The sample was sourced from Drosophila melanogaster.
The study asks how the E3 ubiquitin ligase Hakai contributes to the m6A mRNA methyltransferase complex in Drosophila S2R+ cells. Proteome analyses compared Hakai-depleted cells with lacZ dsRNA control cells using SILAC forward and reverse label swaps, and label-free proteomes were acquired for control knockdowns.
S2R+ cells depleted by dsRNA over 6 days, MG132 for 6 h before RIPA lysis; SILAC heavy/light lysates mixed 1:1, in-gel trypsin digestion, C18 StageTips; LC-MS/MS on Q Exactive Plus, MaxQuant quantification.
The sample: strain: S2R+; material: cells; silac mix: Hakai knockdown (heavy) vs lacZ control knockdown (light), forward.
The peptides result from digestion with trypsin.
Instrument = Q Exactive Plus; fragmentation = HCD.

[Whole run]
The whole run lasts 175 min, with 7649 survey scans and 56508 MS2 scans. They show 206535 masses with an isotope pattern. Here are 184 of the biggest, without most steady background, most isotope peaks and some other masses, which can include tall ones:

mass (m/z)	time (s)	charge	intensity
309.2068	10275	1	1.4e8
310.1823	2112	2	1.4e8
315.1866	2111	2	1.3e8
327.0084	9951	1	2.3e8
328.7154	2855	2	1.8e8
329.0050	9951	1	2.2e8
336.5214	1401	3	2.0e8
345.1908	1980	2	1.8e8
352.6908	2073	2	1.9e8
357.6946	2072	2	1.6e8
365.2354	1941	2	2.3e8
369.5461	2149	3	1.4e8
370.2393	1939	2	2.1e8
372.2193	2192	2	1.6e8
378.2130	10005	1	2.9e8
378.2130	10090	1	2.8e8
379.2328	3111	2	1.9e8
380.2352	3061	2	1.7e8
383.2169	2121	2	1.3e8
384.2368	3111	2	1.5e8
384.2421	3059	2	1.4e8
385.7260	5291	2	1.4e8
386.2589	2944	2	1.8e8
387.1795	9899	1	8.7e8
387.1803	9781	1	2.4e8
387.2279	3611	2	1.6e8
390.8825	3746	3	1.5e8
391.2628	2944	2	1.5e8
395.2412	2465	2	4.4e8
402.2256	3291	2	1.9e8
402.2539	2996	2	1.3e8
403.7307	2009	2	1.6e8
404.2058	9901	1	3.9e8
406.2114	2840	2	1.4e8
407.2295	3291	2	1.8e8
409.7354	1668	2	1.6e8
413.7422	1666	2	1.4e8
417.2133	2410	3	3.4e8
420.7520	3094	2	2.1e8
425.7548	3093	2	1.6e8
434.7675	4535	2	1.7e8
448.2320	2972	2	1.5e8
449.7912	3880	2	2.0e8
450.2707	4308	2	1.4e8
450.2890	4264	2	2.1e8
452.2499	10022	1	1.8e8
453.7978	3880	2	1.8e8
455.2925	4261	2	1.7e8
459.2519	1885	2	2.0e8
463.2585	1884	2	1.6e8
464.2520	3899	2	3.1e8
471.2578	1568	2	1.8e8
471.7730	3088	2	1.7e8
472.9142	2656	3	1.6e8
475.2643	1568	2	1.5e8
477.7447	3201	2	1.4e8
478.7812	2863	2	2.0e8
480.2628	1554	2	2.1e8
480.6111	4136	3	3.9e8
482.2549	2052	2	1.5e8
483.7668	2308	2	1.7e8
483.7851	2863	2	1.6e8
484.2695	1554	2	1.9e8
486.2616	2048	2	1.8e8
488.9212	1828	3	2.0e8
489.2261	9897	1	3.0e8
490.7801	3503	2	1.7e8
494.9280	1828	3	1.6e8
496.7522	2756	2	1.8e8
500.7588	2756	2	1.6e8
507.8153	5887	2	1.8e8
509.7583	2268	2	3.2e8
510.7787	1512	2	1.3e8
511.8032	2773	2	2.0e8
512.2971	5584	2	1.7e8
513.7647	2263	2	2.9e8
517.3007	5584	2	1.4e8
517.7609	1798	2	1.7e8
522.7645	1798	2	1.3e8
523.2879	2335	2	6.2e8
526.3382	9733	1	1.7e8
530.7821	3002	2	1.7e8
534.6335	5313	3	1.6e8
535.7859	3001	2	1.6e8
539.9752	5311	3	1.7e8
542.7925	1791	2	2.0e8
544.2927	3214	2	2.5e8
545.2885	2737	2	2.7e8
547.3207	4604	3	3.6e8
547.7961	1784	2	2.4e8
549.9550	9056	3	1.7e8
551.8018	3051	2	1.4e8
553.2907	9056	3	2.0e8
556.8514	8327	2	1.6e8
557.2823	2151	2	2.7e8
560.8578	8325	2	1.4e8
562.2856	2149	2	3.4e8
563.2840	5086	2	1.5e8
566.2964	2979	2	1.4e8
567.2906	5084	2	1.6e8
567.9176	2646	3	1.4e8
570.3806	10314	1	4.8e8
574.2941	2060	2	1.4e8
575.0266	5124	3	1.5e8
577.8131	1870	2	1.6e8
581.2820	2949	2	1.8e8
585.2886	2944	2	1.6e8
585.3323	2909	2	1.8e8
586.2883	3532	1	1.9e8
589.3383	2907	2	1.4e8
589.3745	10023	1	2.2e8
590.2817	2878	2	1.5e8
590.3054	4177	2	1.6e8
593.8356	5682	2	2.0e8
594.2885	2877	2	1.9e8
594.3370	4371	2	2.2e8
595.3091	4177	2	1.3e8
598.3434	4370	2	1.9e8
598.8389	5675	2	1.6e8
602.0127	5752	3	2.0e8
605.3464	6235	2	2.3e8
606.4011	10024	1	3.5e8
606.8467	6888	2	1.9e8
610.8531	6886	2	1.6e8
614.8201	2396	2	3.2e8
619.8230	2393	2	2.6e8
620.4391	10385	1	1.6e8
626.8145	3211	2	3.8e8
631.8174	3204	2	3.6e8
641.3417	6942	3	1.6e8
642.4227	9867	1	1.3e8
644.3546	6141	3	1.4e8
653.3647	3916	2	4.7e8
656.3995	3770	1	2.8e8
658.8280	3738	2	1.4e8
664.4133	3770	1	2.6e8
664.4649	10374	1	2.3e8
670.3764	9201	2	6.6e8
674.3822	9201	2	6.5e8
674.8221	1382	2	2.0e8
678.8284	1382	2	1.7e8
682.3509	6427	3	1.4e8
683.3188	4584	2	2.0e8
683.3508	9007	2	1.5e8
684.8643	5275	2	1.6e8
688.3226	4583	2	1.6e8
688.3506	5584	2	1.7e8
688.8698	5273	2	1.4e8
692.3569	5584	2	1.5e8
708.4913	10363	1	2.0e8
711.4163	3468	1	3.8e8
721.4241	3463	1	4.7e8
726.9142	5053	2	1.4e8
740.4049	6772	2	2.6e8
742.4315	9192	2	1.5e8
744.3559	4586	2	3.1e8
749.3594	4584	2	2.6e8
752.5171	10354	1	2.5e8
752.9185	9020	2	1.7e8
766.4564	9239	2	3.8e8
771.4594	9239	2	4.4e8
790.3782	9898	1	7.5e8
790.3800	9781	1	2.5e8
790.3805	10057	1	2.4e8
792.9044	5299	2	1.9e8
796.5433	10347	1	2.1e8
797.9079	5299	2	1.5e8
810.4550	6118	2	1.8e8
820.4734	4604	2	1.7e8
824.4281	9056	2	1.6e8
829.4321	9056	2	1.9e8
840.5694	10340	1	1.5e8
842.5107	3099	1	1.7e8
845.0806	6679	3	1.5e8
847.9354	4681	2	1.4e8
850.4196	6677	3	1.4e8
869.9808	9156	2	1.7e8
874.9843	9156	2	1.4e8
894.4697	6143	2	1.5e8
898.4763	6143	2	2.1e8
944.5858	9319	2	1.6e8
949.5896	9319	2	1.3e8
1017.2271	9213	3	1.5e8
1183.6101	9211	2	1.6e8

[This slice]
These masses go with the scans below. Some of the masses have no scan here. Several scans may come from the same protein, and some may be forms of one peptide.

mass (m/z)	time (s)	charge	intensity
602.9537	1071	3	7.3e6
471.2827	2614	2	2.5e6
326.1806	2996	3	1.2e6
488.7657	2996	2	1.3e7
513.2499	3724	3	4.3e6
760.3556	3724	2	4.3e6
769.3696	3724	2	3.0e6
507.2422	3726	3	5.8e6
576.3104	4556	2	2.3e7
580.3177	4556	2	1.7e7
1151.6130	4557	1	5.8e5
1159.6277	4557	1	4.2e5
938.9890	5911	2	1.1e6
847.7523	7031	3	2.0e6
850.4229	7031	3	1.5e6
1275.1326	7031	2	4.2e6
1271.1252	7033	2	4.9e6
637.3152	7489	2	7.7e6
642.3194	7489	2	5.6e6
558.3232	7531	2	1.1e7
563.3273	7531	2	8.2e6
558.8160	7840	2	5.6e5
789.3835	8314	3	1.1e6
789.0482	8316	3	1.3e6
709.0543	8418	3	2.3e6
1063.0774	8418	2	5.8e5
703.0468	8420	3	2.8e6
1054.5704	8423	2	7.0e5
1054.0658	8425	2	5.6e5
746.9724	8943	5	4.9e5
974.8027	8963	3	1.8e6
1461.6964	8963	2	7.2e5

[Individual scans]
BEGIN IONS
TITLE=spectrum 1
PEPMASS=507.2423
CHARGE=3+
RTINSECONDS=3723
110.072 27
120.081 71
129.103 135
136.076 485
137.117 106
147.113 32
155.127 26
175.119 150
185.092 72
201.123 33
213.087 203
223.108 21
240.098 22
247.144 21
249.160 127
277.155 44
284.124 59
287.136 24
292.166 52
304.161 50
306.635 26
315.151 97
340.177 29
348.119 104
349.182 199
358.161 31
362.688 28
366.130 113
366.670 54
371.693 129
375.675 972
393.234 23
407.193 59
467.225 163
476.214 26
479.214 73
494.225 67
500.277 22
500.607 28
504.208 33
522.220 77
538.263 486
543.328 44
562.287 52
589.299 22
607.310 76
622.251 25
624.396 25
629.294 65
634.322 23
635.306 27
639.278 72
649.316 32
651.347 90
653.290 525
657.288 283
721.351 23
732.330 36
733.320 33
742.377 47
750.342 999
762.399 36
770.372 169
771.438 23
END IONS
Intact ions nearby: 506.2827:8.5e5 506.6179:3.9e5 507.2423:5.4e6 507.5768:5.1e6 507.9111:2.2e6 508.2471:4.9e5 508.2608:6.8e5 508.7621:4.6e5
Rank 1: YKDSYLPDAYER
Estimated confidence: 99%
From: Glucose-6-phosphate 1-dehydrogenase (G6pd, P12646)
Assignments: 175.119 (y1), 304.161 (y2), 467.225 (y3), 538.263 (y4), 653.290 (y5), 750.342 (y6), 375.675 (y6++), 292.166 (b2), 407.193 (b3), 494.225 (b4), 657.288 (b5), 770.372 (b6), 287.136 (y2-NH3), 732.330 (y6-H2O), 733.320 (y6-NH3), 366.670 (y6-H2O++), 476.214 (b4-H2O), 639.278 (b5-H2O), 629.294 (a5), 742.377 (a6), 185.092 (PD-CO internal), 213.087 (PD internal), 249.160 (YL-CO internal), 277.155 (YL internal), 284.124 (PDA internal), 348.119 (DSY-H2O internal), 366.130 (DSY internal), 479.214 (DSYL internal), 136.076 (immonium Y)

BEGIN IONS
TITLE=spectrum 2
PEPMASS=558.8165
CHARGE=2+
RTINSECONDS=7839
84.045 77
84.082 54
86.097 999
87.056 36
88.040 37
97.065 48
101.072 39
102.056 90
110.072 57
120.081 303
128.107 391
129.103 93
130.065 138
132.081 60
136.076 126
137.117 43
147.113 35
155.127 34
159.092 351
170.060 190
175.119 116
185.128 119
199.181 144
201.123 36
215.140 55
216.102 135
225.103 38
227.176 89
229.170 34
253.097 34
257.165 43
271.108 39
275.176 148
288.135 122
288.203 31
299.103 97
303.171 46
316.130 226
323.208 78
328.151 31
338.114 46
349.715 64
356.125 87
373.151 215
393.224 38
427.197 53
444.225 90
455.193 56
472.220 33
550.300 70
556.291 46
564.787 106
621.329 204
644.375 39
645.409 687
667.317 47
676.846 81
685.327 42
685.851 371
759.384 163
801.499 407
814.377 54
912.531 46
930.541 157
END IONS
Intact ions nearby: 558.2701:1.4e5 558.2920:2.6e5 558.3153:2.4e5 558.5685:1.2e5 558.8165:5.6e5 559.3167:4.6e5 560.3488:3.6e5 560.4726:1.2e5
Rank 1: WQ[Deamidated]GVPFILR
Estimated confidence: 99%
From: Glucose-6-phosphate 1-dehydrogenase (G6pd, P12646)
Assignments: 175.119 (y1), 288.203 (y2), 645.409 (y5), 323.208 (y5++), 801.499 (y7), 930.541 (y8), 316.130 (b2), 373.151 (b3), 472.220 (b4), 299.103 (b2-NH3), 356.125 (b3-NH3), 455.193 (b4-NH3), 288.135 (a2), 444.225 (a4), 550.300 (precursor-NH3++), 199.181 (IL-CO internal), 227.176 (IL internal), 86.097 (immonium L/I), 120.081 (immonium F), 159.092 (immonium W)

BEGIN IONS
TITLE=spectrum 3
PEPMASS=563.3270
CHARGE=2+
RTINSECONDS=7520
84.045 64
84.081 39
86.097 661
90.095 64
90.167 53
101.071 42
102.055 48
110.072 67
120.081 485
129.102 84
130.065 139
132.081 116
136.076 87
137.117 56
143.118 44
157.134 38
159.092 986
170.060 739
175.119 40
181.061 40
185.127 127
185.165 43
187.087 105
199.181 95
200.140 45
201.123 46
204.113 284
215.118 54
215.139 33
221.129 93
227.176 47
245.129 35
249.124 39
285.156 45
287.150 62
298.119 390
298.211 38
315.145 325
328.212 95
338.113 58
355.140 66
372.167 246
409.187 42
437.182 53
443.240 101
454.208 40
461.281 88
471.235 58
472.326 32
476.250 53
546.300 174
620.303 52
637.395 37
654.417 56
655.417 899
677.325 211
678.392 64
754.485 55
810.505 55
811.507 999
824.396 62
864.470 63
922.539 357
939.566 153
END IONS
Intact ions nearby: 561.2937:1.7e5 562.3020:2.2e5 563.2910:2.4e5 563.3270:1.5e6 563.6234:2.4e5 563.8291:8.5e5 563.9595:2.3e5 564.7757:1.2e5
Rank 1: WQGVPFILR[Label:13C(6)15N(4)]
Estimated confidence: 99%
From: Glucose-6-phosphate 1-dehydrogenase (G6pd, P12646)
Assignments: 185.127 (y1), 298.211 (y2), 655.417 (y5), 328.212 (y5++), 754.485 (y6), 811.507 (y7), 939.566 (y8), 315.145 (b2), 372.167 (b3), 471.235 (b4), 922.539 (y8-NH3), 298.119 (b2-NH3), 355.140 (b3-NH3), 454.208 (b4-NH3), 287.150 (a2), 443.240 (a4), 199.181 (IL-CO internal), 227.176 (IL internal), 245.129 (PF internal), 285.156 (QGV internal), 84.045 (immonium Q-NH3), 86.097 (immonium L/I), 101.071 (immonium Q), 120.081 (immonium F), 159.092 (immonium W)

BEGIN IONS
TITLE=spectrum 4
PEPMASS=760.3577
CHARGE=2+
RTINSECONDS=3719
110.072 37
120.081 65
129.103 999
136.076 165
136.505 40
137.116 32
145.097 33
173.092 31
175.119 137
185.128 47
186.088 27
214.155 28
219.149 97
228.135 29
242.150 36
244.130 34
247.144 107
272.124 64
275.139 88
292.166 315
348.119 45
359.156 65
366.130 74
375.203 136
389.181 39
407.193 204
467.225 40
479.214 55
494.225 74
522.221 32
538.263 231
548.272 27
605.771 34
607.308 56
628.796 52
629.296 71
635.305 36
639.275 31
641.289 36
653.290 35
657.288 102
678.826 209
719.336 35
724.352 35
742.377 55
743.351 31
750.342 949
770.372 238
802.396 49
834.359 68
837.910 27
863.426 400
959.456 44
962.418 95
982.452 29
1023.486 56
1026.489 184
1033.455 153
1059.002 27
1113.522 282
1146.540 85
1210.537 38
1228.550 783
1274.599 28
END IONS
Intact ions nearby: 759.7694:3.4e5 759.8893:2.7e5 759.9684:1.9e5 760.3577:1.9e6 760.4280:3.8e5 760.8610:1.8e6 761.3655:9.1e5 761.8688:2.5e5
Same neutral mass as scan 1, in a different charge state and at about the same time. Shared peaks include scan 1's b4, b5, b6, y1, y3, y4, y5 and y6.
Rank 1: YKDSYLPDAYER
Estimated confidence: 99%
From: Glucose-6-phosphate 1-dehydrogenase (G6pd, P12646)
Assignments: 175.119 (y1), 467.225 (y3), 538.263 (y4), 653.290 (y5), 750.342 (y6), 863.426 (y7), 1026.489 (y8), 1113.522 (y9), 1228.550 (y10), 678.826 (y11++), 292.166 (b2), 407.193 (b3), 494.225 (b4), 657.288 (b5), 770.372 (b6), 982.452 (b8), 1210.537 (y10-H2O), 605.771 (y10-H2O++), 275.139 (b2-NH3), 389.181 (b3-H2O), 639.275 (b5-H2O), 629.296 (a5), 742.377 (a6), 244.130 (KD internal), 348.119 (DSY-H2O internal), 366.130 (DSY internal), 479.214 (DSYL internal), 136.076 (immonium Y)

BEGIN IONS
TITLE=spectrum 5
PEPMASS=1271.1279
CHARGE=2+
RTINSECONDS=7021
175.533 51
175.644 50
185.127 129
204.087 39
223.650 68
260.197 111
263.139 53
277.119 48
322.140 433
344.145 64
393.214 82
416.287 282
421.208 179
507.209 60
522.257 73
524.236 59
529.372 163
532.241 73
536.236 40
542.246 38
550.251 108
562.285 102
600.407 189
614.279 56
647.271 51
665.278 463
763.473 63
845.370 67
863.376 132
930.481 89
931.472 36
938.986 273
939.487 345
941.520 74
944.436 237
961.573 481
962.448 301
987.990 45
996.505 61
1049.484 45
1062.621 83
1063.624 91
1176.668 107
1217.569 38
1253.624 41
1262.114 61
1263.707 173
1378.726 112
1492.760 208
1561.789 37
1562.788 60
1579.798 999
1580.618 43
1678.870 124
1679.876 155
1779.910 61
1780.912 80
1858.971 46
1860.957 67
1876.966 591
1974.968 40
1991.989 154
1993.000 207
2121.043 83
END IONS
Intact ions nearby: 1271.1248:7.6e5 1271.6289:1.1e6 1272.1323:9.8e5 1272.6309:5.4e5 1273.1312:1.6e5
Rank 1: TGYVEDPTVSNDSNTPTYALGVLK
Estimated confidence: 99%
From: Glucose-6-phosphate 1-dehydrogenase (G6pd, P12646)
Assignments: 260.197 (y2), 416.287 (y4), 529.372 (y5), 600.407 (y6), 763.473 (y7), 961.573 (y9), 1062.621 (y10), 1176.668 (y11), 1263.707 (y12), 1378.726 (y13), 1492.760 (y14), 1579.798 (y15), 1678.870 (y16), 1779.910 (y17), 1876.966 (y18), 938.986 (y18++), 1991.989 (y19), 996.505 (y19++), 2121.043 (y20), 322.140 (b3), 421.208 (b4), 550.251 (b5), 665.278 (b6), 863.376 (b8), 962.448 (b9), 1049.484 (b10), 1561.789 (y15-H2O), 1562.788 (y15-NH3), 1858.971 (y18-H2O), 930.481 (y18-NH3++), 1974.968 (y19-NH3), 987.990 (y19-NH3++), 532.241 (b5-H2O), 647.271 (b6-H2O), 845.370 (b8-H2O), 944.436 (b9-H2O), 393.214 (a4), 522.257 (a5), 1262.114 (precursor-H2O++), 185.127 (AL internal), 263.139 (YV internal), 344.145 (VED internal), 507.209 (YVED internal), 614.279 (PTVSND internal), 939.487 (y18++ isotope), 1063.624 (y10 isotope), 1679.876 (y16 isotope), 1780.912 (y17 isotope), 1993.000 (y19 isotope)

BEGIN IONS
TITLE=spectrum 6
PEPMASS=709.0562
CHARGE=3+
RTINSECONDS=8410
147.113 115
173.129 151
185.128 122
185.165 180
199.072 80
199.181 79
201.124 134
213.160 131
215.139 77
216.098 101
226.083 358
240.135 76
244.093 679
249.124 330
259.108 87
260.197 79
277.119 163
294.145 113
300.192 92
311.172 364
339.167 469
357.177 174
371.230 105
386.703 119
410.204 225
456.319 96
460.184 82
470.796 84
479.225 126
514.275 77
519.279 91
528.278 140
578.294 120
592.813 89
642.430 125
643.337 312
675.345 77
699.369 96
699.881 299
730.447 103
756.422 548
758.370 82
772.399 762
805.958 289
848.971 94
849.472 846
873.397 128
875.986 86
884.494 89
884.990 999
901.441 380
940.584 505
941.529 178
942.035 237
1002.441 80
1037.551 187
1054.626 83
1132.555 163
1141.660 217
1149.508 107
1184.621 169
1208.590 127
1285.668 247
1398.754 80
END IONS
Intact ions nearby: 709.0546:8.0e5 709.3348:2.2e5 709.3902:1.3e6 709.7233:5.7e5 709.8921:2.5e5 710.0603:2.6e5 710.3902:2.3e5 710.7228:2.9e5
Rank 1: ENIASVLITFK[Label:13C(6)15N(2)]EPFGTQGR[Label:13C(6)15N(4)]
Estimated confidence: 99%
From: Glucose-6-phosphate 1-dehydrogenase (G6pd, P12646)
Assignments: 185.128 (y1), 528.278 (y5), 675.345 (y6), 772.399 (y7), 386.703 (y7++), 901.441 (y8), 1037.551 (y9), 519.279 (y9++), 1184.621 (y10), 592.813 (y10++), 1285.668 (y11), 643.337 (y11++), 1398.754 (y12), 699.881 (y12++), 756.422 (y13++), 805.958 (y14++), 849.472 (y15++), 884.990 (y16++), 244.093 (b2), 357.177 (b3), 941.529 (b9), 875.986 (y16-H2O++), 226.083 (b2-H2O), 339.167 (b3-H2O), 410.204 (b4-H2O), 216.098 (a2), 185.165 (VL-CO internal), 213.160 (VL internal), 215.139 (IT internal), 249.124 (TF internal), 300.192 (SVL internal), 371.230 (IASV internal), 514.275 (TFK[Label:13C(6)15N(2)]E internal)

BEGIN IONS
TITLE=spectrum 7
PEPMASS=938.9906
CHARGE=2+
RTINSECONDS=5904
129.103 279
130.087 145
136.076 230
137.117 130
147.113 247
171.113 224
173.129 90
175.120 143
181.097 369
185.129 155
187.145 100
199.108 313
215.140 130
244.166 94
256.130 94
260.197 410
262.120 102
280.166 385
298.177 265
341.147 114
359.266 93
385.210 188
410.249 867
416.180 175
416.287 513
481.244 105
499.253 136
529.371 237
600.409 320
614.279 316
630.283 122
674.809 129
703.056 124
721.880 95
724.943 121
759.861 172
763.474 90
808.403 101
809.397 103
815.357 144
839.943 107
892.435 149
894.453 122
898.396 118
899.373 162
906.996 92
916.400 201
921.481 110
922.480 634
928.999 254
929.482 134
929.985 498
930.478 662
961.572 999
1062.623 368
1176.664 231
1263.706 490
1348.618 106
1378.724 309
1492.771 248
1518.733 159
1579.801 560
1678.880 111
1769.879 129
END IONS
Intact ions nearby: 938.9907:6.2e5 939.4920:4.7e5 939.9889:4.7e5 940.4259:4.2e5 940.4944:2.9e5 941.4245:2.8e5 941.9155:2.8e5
Against scan 5, this peptide measures about 664.27 Da lighter. Recurring here: scan 5's y9, y10, y11, y12, y13, y14, y15 and y16. Moved by the same mass: scan 5's b8 to 199.108 (b2 here), b9 to 298.177 (b3 here), b10 to 385.210 (b4 here).
Rank 1: PTVSNDSNTPTYALGVLK
Estimated confidence: 99%
From: Glucose-6-phosphate 1-dehydrogenase (G6pd, P12646)
Assignments: 147.113 (y1), 260.197 (y2), 359.266 (y3), 416.287 (y4), 529.371 (y5), 600.409 (y6), 763.474 (y7), 961.572 (y9), 1062.623 (y10), 1176.664 (y11), 1263.706 (y12), 1378.724 (y13), 1492.771 (y14), 1579.801 (y15), 1678.880 (y16), 839.943 (y16++), 199.108 (b2), 298.177 (b3), 385.210 (b4), 499.253 (b5), 614.279 (b6), 815.357 (b8), 916.400 (b9), 1348.618 (b13), 129.103 (y1-H2O), 130.087 (y1-NH3), 181.097 (b2-H2O), 280.166 (b3-H2O), 481.244 (b5-H2O), 898.396 (b9-H2O), 899.373 (b9-NH3), 171.113 (a2), 929.985 (precursor-H2O++), 930.478 (precursor-NH3++), 185.129 (AL internal), 416.180 (VSND internal), 136.076 (immonium Y)

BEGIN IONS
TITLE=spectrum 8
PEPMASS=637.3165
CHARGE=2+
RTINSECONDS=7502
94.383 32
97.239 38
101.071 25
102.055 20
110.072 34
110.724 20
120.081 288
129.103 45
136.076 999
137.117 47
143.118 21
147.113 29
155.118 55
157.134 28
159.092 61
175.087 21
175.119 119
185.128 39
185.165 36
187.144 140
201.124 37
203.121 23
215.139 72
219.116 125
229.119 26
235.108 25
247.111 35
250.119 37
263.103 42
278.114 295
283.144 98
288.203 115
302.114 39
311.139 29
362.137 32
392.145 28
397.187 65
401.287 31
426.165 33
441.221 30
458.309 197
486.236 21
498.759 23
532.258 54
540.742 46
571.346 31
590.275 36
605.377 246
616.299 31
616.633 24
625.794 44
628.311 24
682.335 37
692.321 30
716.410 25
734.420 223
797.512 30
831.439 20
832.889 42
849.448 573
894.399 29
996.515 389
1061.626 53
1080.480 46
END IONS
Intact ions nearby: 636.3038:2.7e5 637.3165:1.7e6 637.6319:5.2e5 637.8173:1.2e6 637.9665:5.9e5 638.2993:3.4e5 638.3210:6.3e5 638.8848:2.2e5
Rank 1: GGYFDEFGIIR
Estimated confidence: 99%
From: Glucose-6-phosphate 1-dehydrogenase (G6pd, P12646)
Assignments: 175.119 (y1), 288.203 (y2), 401.287 (y3), 458.309 (y4), 605.377 (y5), 734.420 (y6), 849.448 (y7), 996.515 (y8), 498.759 (y8++), 278.114 (b3), 716.410 (y6-H2O), 831.439 (y7-H2O), 250.119 (a3), 628.311 (precursor-H2O++), 235.108 (FD-CO internal), 263.103 (FD internal), 283.144 (YF-CO internal), 311.139 (YF internal), 392.145 (FDE internal), 426.165 (YFD internal), 102.055 (immonium E), 120.081 (immonium F), 136.076 (immonium Y)

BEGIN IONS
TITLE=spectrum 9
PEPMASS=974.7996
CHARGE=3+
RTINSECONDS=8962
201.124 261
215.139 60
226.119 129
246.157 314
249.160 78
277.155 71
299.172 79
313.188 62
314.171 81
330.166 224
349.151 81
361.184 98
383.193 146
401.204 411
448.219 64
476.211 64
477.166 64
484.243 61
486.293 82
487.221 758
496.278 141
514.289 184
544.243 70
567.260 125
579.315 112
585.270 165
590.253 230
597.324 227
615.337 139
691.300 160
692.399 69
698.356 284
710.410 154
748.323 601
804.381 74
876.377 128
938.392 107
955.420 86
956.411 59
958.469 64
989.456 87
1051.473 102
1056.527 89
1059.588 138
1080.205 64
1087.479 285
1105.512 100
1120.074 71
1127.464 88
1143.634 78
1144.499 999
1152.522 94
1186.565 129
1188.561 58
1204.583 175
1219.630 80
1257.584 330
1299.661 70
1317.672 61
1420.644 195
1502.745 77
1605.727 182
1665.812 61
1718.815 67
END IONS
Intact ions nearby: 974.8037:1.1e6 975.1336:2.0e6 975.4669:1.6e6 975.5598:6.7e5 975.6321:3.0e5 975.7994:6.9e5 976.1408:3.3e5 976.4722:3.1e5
Rank 1: SIEALTLDDM[Oxidation]VLGQYLGNPQGTNDDAR
Estimated confidence: 99%
From: Glucose-6-phosphate 1-dehydrogenase (G6pd, P12646)
Assignments: 246.157 (y2), 361.184 (y3), 476.211 (y4), 590.253 (y5), 691.300 (y6), 748.323 (y7), 876.377 (y8), 487.221 (y9++), 1087.479 (y10), 544.243 (y10++), 1144.499 (y11), 1257.584 (y12), 1420.644 (y13), 1605.727 (y15), 1718.815 (y16), 201.124 (b2), 330.166 (b3), 401.204 (b4), 514.289 (b5), 615.337 (b6), 958.469 (b9), 1105.512 (b10), 1204.583 (b11), 1317.672 (b12), 1502.745 (b14), 1665.812 (b15), 955.420 (y9-H2O), 956.411 (y9-NH3), 1127.464 (y11-NH3), 383.193 (b4-H2O), 496.278 (b5-H2O), 597.324 (b6-H2O), 710.410 (b7-H2O), 1186.565 (b11-H2O), 1299.661 (b12-H2O), 486.293 (a5), 215.139 (LT internal), 226.119 (PQ internal), 249.160 (YL-CO internal), 277.155 (YL internal), 299.172 (LGQ internal), 314.171 (IEA internal), 349.151 (GQY internal), 448.219 (YLGN internal), 477.166 (DDM[Oxidation]V internal)

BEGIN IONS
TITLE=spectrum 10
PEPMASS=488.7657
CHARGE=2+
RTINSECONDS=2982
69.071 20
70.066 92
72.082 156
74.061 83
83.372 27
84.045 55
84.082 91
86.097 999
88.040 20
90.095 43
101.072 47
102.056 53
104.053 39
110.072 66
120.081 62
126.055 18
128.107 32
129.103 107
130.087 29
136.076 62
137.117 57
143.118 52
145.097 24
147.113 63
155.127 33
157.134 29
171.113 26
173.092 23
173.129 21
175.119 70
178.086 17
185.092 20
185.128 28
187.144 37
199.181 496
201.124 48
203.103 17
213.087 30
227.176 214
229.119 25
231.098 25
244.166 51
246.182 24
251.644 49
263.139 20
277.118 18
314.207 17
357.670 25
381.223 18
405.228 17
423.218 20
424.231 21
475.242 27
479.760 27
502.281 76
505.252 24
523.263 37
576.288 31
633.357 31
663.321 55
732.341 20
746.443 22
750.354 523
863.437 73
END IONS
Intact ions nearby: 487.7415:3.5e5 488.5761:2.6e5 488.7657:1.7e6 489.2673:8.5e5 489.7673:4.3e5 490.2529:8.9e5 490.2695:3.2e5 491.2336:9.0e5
Rank 1: ILSSTWNR
Estimated confidence: 99%
From: Glucose-6-phosphate 1-dehydrogenase (G6pd, P12646)
Assignments: 175.119 (y1), 475.242 (y3), 576.288 (y4), 663.321 (y5), 750.354 (y6), 863.437 (y7), 227.176 (b2), 314.207 (b3), 732.341 (y6-H2O), 423.218 (y7-H2O++), 199.181 (a2), 479.760 (precursor-H2O++), 173.129 (LS-CO internal), 201.124 (LS internal), 74.061 (immonium T), 86.097 (immonium L/I)

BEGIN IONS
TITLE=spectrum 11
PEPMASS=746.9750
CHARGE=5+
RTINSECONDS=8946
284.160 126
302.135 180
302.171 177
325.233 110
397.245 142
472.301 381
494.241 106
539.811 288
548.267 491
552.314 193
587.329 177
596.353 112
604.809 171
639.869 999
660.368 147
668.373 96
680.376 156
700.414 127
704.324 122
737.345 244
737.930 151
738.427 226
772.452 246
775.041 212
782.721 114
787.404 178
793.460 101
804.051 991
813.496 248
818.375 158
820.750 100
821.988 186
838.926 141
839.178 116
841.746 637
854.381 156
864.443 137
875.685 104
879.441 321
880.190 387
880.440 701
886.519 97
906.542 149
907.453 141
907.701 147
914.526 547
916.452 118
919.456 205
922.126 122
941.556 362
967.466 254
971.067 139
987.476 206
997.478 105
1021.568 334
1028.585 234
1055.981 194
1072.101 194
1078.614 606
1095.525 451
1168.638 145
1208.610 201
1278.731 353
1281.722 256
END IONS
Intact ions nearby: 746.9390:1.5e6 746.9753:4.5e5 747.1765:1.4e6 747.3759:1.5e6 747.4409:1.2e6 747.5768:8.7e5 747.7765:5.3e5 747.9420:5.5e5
Rank 1: DVM[Oxidation]QNHLLQILSLVAM[Oxidation]EKPVSC[Nethylmaleimide]HPDDIRDEK
Estimated confidence: 90%
From: Glucose-6-phosphate 1-dehydrogenase (G6pd, P12646)
Assignments: 660.368 (y5), 987.476 (y8), 494.241 (y8++), 818.375 (y13++), 1055.981 (y17++), 704.324 (y17+++), 737.345 (y18+++), 775.041 (y19+++), 804.051 (y20+++), 841.746 (y21+++), 879.441 (y22+++), 922.126 (y23+++), 854.381 (b7), 967.466 (b8), 1095.525 (b9), 548.267 (b9++), 1208.610 (b10), 604.809 (b10++), 284.160 (PVS internal)

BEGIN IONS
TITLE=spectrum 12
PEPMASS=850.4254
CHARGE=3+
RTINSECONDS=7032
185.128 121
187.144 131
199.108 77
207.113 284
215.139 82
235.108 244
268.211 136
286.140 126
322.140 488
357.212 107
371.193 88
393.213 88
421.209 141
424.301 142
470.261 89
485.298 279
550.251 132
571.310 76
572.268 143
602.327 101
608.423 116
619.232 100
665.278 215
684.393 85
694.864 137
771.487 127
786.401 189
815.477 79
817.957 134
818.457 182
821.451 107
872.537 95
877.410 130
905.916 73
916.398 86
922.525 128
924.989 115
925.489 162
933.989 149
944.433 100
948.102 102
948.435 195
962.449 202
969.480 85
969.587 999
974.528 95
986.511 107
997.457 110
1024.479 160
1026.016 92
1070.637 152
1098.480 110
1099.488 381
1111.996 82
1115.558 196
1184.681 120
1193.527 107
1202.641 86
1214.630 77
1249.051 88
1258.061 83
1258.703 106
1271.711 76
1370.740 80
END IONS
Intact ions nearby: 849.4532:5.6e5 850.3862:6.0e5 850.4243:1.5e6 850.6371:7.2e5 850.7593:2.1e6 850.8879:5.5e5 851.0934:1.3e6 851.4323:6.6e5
Compared with scan 5, this peptide measures about 8.01 Da heavier. Recurring here: that scan's b3, b4, b5, b6 and b9. Shifted by that mass: that scan's y2 to 268.211, y4 to 424.301, y6 to 608.423, y7 to 771.487, y9 to 969.587.
Rank 1: TGYVEDPTVSNDSNTPTYALGVLK[Label:13C(6)15N(2)]
Estimated confidence: 99%
From: Glucose-6-phosphate 1-dehydrogenase (G6pd, P12646)
Assignments: 268.211 (y2), 424.301 (y4), 608.423 (y6), 771.487 (y7), 872.537 (y8), 969.587 (y9), 485.298 (y9++), 1070.637 (y10), 1184.681 (y11), 1271.711 (y12), 322.140 (b3), 421.209 (b4), 550.251 (b5), 665.278 (b6), 962.449 (b9), 933.989 (y18-H2O++), 944.433 (b9-H2O), 393.213 (a4)

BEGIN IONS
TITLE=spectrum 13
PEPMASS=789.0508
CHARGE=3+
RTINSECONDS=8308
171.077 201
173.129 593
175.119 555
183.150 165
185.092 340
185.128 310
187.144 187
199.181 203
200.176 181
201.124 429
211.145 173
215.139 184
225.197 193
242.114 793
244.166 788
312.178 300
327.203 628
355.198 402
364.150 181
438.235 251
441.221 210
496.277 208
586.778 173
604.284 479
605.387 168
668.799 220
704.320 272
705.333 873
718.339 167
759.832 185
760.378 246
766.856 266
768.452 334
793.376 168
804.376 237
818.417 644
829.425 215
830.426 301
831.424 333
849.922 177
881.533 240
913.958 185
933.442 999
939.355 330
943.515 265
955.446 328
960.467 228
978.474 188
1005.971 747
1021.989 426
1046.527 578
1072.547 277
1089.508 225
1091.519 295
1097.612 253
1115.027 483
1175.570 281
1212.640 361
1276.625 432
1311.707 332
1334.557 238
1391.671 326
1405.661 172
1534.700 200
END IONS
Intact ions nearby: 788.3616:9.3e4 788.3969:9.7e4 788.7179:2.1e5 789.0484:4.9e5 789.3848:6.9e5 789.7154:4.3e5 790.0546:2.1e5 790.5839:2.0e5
Rank 1: SPGITFDIEETELDLTYEHR
Estimated confidence: 99%
From: Glucose-6-phosphate 1-dehydrogenase (G6pd, P12646)
Assignments: 175.119 (y1), 312.178 (y2), 441.221 (y3), 604.284 (y4), 705.333 (y5), 818.417 (y6), 933.442 (y7), 1046.527 (y8), 1175.570 (y9), 1276.625 (y10), 1405.661 (y11), 1534.700 (y12), 955.446 (y15++), 1005.971 (y16++), 185.092 (b2), 242.114 (b3), 355.198 (b4), 718.339 (b7), 831.424 (b8), 960.467 (b9), 1089.508 (b10), 438.235 (b5-H2O), 327.203 (a4), 187.144 (IT-CO internal), 215.139 (IT internal), 364.150 (TFD internal)

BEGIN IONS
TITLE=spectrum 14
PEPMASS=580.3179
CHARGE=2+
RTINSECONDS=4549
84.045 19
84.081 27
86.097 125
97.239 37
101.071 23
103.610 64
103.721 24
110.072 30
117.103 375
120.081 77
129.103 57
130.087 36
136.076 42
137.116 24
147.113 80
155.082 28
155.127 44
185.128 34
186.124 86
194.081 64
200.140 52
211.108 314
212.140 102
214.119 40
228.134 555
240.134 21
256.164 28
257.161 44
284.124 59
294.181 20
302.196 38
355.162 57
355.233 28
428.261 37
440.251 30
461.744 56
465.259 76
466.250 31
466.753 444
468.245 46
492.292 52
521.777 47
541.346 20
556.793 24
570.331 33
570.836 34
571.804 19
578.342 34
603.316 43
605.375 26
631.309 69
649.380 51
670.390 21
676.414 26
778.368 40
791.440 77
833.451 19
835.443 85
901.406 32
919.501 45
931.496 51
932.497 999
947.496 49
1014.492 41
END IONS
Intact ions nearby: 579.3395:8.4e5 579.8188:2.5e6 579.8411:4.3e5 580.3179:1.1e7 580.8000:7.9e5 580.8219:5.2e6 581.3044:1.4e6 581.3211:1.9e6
Rank 1: VQPGEALYFK[Label:13C(6)15N(2)]
Estimated confidence: 99%
From: Glucose-6-phosphate 1-dehydrogenase (G6pd, P12646)
Assignments: 155.127 (y1), 302.196 (y2), 465.259 (y3), 578.342 (y4), 649.380 (y5), 835.443 (y7), 932.497 (y8), 466.753 (y8++), 228.134 (b2), 137.116 (y1-H2O), 521.777 (y9-H2O++), 211.108 (b2-NH3), 200.140 (a2), 571.804 (precursor-NH3++), 155.082 (PG internal), 185.128 (AL internal), 284.124 (PGE internal), 355.162 (PGEA internal), 468.245 (PGEAL internal), 631.309 (PGEALY internal), 84.045 (immonium E-H2O), 86.097 (immonium L/I), 101.071 (immonium Q), 120.081 (immonium F), 136.076 (immonium Y)

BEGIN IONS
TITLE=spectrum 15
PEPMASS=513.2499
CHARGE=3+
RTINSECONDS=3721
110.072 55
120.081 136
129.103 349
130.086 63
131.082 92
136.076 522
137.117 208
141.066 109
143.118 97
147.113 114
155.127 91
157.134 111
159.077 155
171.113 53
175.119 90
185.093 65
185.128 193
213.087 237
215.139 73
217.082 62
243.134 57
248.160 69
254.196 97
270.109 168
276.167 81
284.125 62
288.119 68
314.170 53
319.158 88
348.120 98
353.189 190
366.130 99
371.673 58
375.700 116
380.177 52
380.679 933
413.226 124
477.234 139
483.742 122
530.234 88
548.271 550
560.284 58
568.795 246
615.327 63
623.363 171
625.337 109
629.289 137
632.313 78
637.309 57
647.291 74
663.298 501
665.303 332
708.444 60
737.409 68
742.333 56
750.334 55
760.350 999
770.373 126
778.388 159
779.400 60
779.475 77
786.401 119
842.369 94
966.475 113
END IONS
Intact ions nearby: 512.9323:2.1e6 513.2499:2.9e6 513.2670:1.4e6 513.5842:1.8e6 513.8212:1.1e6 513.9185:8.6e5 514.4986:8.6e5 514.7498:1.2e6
Rank 1: YK[Label:13C(6)15N(2)]DSYLPDAYER[Label:13C(6)15N(4)]
Estimated confidence: 99%
From: Glucose-6-phosphate 1-dehydrogenase (G6pd, P12646)
Assignments: 185.128 (y1), 314.170 (y2), 477.234 (y3), 548.271 (y4), 663.298 (y5), 760.350 (y6), 380.679 (y6++), 665.303 (b5), 778.388 (b6), 742.333 (y6-H2O), 371.673 (y6-H2O++), 647.291 (b5-H2O), 637.309 (a5), 185.093 (PD-CO internal), 213.087 (PD internal), 284.125 (PDA internal), 348.120 (DSY-H2O internal), 366.130 (DSY internal), 136.076 (immonium Y)

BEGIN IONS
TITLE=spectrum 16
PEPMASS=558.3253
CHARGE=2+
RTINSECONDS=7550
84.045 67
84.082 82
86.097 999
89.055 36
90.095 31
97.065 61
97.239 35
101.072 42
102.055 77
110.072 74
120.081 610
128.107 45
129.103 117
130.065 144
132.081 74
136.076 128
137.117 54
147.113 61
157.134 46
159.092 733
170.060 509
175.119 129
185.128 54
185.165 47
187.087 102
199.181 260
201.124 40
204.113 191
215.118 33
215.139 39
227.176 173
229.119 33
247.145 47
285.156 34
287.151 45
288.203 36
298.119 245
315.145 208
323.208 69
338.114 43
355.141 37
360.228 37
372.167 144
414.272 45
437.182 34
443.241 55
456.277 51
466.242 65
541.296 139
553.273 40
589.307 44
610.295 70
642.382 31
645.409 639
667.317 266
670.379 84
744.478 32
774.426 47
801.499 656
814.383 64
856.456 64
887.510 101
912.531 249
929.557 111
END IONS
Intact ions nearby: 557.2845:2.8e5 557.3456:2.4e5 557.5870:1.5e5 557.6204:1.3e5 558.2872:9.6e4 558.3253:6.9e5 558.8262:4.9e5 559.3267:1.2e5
Compared with scan 2, this peptide measures about 0.98 Da lighter. Recurring here: that scan's y1, y2, y5, y5++ and y7. Shifted by that mass: scan 2's b2 to 315.145, b3 to 372.167, y8 to 929.557.
Rank 1: WQGVPFILR
Estimated confidence: 99%
From: Glucose-6-phosphate 1-dehydrogenase (G6pd, P12646)
Assignments: 175.119 (y1), 288.203 (y2), 645.409 (y5), 323.208 (y5++), 744.478 (y6), 801.499 (y7), 929.557 (y8), 315.145 (b2), 372.167 (b3), 912.531 (y8-NH3), 298.119 (b2-NH3), 355.141 (b3-NH3), 287.151 (a2), 199.181 (IL-CO internal), 227.176 (IL internal), 285.156 (QGV internal), 84.045 (immonium Q-NH3), 86.097 (immonium L/I), 101.072 (immonium Q), 120.081 (immonium F), 159.092 (immonium W)

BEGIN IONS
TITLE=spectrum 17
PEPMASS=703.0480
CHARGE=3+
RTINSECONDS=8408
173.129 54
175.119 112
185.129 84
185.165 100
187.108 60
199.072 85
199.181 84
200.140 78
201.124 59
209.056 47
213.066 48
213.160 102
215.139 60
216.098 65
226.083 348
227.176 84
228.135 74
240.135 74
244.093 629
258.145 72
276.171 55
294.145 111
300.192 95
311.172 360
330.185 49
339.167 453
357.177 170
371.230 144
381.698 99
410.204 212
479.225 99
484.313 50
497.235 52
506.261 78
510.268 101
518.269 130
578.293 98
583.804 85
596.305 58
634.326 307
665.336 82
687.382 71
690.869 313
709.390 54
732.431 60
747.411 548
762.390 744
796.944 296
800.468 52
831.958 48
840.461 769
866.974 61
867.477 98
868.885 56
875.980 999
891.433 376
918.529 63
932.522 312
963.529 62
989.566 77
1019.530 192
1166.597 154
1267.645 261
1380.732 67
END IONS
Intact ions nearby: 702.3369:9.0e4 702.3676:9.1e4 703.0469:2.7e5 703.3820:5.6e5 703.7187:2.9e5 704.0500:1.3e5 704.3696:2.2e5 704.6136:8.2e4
Compared with scan 6, this peptide measures about 18.02 Da lighter. Recurring here: that scan's b2 and b3. Shifted by that mass, divided by the ion's charge: that scan's y9 to 1019.530, y9++ to 510.268, y10 to 1166.597, y10++ to 583.804, y11 to 1267.645.
Rank 1: ENIASVLITFKEPFGTQGR
Estimated confidence: 99%
From: Glucose-6-phosphate 1-dehydrogenase (G6pd, P12646)
Assignments: 175.119 (y1), 518.269 (y5), 665.336 (y6), 762.390 (y7), 381.698 (y7++), 891.433 (y8), 1019.530 (y9), 510.268 (y9++), 1166.597 (y10), 583.804 (y10++), 1267.645 (y11), 634.326 (y11++), 1380.732 (y12), 690.869 (y12++), 747.411 (y13++), 796.944 (y14++), 840.461 (y15++), 875.980 (y16++), 932.522 (y17++), 244.093 (b2), 357.177 (b3), 866.974 (y16-H2O++), 226.083 (b2-H2O), 339.167 (b3-H2O), 410.204 (b4-H2O), 497.235 (b5-H2O), 596.305 (b6-H2O), 709.390 (b7-H2O), 216.098 (a2), 185.129 (IA internal), 185.165 (VL-CO internal), 187.108 (SV internal), 199.181 (LI-CO internal), 200.140 (NI-CO internal), 213.160 (VL internal), 215.139 (IT internal), 227.176 (LI internal), 228.135 (NI internal), 240.135 (KE-H2O internal), 258.145 (KE internal), 276.171 (FK internal), 300.192 (SVL internal), 371.230 (IASV internal), 506.261 (TFKE internal), 867.477 (y16-H2O++ isotope)

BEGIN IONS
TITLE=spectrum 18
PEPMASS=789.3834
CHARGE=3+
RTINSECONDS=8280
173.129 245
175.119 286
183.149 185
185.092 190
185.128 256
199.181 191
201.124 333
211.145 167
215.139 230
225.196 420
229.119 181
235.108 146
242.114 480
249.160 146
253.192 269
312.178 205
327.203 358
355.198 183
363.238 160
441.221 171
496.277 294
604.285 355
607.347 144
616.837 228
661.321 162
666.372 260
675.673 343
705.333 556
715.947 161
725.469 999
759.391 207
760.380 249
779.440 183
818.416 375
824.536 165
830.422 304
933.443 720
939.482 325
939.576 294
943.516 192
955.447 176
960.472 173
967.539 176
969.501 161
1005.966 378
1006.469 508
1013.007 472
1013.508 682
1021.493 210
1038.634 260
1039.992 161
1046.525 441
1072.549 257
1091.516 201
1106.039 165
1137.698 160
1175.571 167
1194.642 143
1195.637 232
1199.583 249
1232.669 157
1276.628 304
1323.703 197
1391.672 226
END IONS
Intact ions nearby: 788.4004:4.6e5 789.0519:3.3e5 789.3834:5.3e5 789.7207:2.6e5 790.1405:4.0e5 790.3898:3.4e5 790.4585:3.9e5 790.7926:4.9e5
Rank 1: SPGITFDIEETELDLTYEHR selected as M+1
Estimated confidence: 99%
From: Glucose-6-phosphate 1-dehydrogenase (G6pd, P12646)
Assignments: 175.119 (y1), 312.178 (y2), 441.221 (y3), 604.285 (y4), 705.333 (y5), 818.416 (y6), 933.443 (y7), 1046.525 (y8), 1175.571 (y9), 1276.628 (y10), 955.447 (y15++), 1005.966 (y16++), 185.092 (b2), 242.114 (b3), 355.198 (b4), 960.472 (b9), 327.203 (a4), 1006.469 (y16++ isotope)

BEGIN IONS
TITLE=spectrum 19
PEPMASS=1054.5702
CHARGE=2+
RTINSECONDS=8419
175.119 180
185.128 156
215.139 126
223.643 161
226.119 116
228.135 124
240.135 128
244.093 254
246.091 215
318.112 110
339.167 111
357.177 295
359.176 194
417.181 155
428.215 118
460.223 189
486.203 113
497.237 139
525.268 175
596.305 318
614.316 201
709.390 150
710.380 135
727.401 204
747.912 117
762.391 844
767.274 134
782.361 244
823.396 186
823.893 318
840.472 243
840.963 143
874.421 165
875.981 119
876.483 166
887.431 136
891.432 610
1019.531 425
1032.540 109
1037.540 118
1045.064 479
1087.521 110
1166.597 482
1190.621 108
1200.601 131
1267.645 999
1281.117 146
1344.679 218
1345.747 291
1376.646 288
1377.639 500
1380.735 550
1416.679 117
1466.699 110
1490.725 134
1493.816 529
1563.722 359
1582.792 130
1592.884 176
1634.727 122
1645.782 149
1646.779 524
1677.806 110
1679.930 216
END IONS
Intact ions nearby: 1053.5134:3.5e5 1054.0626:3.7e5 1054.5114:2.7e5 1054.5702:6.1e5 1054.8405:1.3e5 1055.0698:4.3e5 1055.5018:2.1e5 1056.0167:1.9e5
Rank 1: ENIASVLITFKEPFGTQGR selected as M+1
Estimated confidence: 99%
From: Glucose-6-phosphate 1-dehydrogenase (G6pd, P12646)
Assignments: 175.119 (y1), 762.391 (y7), 891.432 (y8), 1019.531 (y9), 1166.597 (y10), 1267.645 (y11), 1380.735 (y12), 1493.816 (y13), 1592.884 (y14), 1679.930 (y15), 875.981 (y16++), 244.093 (b2), 357.177 (b3), 428.215 (b4), 614.316 (b6), 727.401 (b7), 1345.747 (b12), 339.167 (b3-H2O), 497.237 (b5-H2O), 596.305 (b6-H2O), 709.390 (b7-H2O), 710.380 (b7-NH3), 1045.064 (precursor-H2O++), 185.128 (IA internal), 215.139 (IT internal), 228.135 (NI internal), 876.483 (y16++ isotope)

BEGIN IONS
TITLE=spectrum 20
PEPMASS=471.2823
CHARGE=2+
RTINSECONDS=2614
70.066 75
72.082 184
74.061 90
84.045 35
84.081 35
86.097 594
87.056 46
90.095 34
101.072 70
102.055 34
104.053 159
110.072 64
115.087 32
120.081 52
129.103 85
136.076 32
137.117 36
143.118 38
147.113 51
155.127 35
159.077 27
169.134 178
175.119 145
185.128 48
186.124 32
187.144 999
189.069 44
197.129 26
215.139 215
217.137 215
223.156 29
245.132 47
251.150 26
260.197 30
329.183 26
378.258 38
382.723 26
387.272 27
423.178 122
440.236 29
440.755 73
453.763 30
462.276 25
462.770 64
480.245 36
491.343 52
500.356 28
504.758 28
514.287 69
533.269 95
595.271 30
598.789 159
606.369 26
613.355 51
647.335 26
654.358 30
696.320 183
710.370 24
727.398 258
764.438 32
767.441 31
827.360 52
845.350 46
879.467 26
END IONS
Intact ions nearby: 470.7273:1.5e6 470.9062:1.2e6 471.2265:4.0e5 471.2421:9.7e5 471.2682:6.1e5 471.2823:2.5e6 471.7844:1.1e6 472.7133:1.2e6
Rank 1: none found

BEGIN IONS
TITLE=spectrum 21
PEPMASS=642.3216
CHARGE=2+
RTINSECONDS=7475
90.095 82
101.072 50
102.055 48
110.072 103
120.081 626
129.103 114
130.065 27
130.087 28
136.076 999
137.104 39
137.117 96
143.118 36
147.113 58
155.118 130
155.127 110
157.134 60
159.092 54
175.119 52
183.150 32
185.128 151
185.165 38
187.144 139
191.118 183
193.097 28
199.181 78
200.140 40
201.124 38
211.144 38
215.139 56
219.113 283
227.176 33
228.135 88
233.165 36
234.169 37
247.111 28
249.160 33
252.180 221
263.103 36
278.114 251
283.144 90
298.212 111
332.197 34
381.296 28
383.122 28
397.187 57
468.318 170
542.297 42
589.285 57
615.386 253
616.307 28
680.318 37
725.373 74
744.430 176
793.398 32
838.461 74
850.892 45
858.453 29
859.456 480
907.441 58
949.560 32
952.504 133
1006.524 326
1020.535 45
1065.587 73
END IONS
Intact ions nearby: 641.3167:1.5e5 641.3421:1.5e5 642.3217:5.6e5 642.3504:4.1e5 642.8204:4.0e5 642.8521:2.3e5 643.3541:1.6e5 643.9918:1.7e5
Relative to scan 8, this peptide measures about 10.01 Da heavier. Recurring here: scan 8's b3. Moved by the same mass: scan 8's y1 to 185.128, y2 to 298.212, y4 to 468.318, y5 to 615.386, y6 to 744.430.
Rank 1: GGYFDEFGIIR[Label:13C(6)15N(4)]
Estimated confidence: 99%
From: Glucose-6-phosphate 1-dehydrogenase (G6pd, P12646)
Assignments: 185.128 (y1), 298.212 (y2), 468.318 (y4), 615.386 (y5), 744.430 (y6), 859.456 (y7), 1006.524 (y8), 278.114 (b3), 199.181 (II-CO internal), 227.176 (II internal), 263.103 (FD internal), 102.055 (immonium E), 120.081 (immonium F), 136.076 (immonium Y)

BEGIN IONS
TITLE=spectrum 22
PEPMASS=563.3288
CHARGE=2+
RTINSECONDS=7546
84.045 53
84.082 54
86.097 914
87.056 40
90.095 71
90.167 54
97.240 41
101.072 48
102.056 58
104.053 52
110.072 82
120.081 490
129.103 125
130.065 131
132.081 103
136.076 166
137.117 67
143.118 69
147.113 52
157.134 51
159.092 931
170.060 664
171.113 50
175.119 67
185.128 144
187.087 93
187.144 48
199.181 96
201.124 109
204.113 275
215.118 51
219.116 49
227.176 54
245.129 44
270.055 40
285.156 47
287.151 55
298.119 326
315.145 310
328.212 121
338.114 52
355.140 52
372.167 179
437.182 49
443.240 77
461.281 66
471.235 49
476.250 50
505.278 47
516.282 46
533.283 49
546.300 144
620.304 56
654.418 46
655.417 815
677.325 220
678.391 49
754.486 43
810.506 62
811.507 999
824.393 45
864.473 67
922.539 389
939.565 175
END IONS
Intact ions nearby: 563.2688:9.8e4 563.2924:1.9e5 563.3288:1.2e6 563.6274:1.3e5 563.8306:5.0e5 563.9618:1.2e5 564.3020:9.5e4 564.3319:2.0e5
The same precursor as scan 3 and at about the same time. The peaks in common include scan 3's b3, b4, y1, y5, y5++, y6, y7 and y8.
Rank 1: WQGVPFILR[Label:13C(6)15N(4)]
Estimated confidence: 99%
From: Glucose-6-phosphate 1-dehydrogenase (G6pd, P12646)
Assignments: 185.128 (y1), 655.417 (y5), 328.212 (y5++), 754.486 (y6), 811.507 (y7), 939.565 (y8), 315.145 (b2), 372.167 (b3), 471.235 (b4), 922.539 (y8-NH3), 298.119 (b2-NH3), 355.140 (b3-NH3), 287.151 (a2), 443.240 (a4), 199.181 (IL-CO internal), 227.176 (IL internal), 245.129 (PF internal), 285.156 (QGV internal), 84.045 (immonium Q-NH3), 86.097 (immonium L/I), 101.072 (immonium Q), 120.081 (immonium F), 159.092 (immonium W)

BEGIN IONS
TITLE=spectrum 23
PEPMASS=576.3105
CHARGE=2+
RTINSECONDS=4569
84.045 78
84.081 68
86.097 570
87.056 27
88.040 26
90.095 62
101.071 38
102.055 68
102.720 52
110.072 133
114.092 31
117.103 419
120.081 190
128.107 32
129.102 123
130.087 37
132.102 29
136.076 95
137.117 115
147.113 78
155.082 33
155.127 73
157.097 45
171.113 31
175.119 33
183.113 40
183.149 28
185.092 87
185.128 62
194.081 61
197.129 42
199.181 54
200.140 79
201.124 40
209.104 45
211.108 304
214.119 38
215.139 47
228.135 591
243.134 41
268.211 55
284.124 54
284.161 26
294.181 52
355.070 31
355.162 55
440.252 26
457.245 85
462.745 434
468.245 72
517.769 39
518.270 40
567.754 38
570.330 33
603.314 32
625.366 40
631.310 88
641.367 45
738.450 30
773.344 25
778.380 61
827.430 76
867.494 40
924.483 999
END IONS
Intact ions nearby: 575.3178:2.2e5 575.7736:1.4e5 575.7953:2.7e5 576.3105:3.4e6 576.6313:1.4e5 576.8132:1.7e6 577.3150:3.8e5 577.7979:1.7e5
Relative to scan 14, this peptide measures about 8.01 Da lighter. The peaks in common include that scan's b2. Moved by the same mass: that scan's y1 to 147.113, y2 to 294.181, y3 to 457.245, y4 to 570.330, y5 to 641.367.
Rank 1: VQPGEALYFK
Estimated confidence: 99%
From: Glucose-6-phosphate 1-dehydrogenase (G6pd, P12646)
Assignments: 147.113 (y1), 294.181 (y2), 457.245 (y3), 570.330 (y4), 641.367 (y5), 827.430 (y7), 924.483 (y8), 462.745 (y8++), 228.135 (b2), 129.102 (y1-H2O), 130.087 (y1-NH3), 517.769 (y9-H2O++), 211.108 (b2-NH3), 200.140 (a2), 155.082 (PG internal), 185.128 (AL internal), 284.124 (PGE internal), 355.162 (PGEA internal), 468.245 (PGEAL internal), 631.310 (PGEALY internal), 84.045 (immonium E-H2O), 84.081 (immonium K-NH3), 86.097 (immonium L/I), 101.071 (immonium Q), 102.055 (immonium E), 120.081 (immonium F), 136.076 (immonium Y), 518.270 (y9-H2O++ isotope)

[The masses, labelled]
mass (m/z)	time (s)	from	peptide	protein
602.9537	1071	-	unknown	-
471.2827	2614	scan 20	unknown	-
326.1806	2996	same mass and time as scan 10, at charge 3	ILSSTWNR	G6pd
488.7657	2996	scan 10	ILSSTWNR	G6pd
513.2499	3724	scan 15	YK[Label:13C(6)15N(2)]DSYLPDAYER[Label:13C(6)15N(4)]	G6pd
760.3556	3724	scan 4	YKDSYLPDAYER	G6pd
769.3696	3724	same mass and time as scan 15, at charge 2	YK[Label:13C(6)15N(2)]DSYLPDAYER[Label:13C(6)15N(4)]	G6pd
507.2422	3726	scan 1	YKDSYLPDAYER	G6pd
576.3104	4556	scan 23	VQPGEALYFK	G6pd
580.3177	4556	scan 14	VQPGEALYFK[Label:13C(6)15N(2)]	G6pd
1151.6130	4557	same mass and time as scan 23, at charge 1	VQPGEALYFK	G6pd
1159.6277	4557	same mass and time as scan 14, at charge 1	VQPGEALYFK[Label:13C(6)15N(2)]	G6pd
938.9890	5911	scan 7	PTVSNDSNTPTYALGVLK	G6pd
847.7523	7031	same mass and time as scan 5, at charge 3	TGYVEDPTVSNDSNTPTYALGVLK	G6pd
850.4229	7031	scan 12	TGYVEDPTVSNDSNTPTYALGVLK[Label:13C(6)15N(2)]	G6pd
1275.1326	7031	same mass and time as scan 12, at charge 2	TGYVEDPTVSNDSNTPTYALGVLK[Label:13C(6)15N(2)]	G6pd
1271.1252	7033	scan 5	TGYVEDPTVSNDSNTPTYALGVLK	G6pd
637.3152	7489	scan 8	GGYFDEFGIIR	G6pd
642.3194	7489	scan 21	GGYFDEFGIIR[Label:13C(6)15N(4)]	G6pd
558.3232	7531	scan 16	WQGVPFILR	G6pd
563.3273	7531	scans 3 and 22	WQGVPFILR[Label:13C(6)15N(4)]	G6pd
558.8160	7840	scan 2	WQ[Deamidated]GVPFILR	G6pd
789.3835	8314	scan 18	SPGITFDIEETELDLTYEHR selected as M+1	G6pd
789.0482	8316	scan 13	SPGITFDIEETELDLTYEHR	G6pd
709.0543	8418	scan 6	ENIASVLITFK[Label:13C(6)15N(2)]EPFGTQGR[Label:13C(6)15N(4)]	G6pd
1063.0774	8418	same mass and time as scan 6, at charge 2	ENIASVLITFK[Label:13C(6)15N(2)]EPFGTQGR[Label:13C(6)15N(4)]	G6pd
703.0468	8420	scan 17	ENIASVLITFKEPFGTQGR	G6pd
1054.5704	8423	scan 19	ENIASVLITFKEPFGTQGR selected as M+1	G6pd
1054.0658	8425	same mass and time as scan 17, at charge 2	ENIASVLITFKEPFGTQGR	G6pd
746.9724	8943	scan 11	DVM[Oxidation]QNHLLQILSLVAM[Oxidation]EKPVSC[Nethylmaleimide]HPDDIRDEK	G6pd
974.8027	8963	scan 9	SIEALTLDDM[Oxidation]VLGQYLGNPQGTNDDAR	G6pd
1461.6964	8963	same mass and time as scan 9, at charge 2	SIEALTLDDM[Oxidation]VLGQYLGNPQGTNDDAR	G6pd

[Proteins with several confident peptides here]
- Scans 1, 2, 3, 4, 5, 6, 7, 8, 9, 10, 11, 12, 13, 14, 15, 16, 17, 18, 19, 21, 22 and 23: 11 peptides of Glucose-6-phosphate 1-dehydrogenase (G6pd, P12646). These scans cover residues 224-292, 298-348, 354-362, 399-408 and 413-444 of its 524 residues.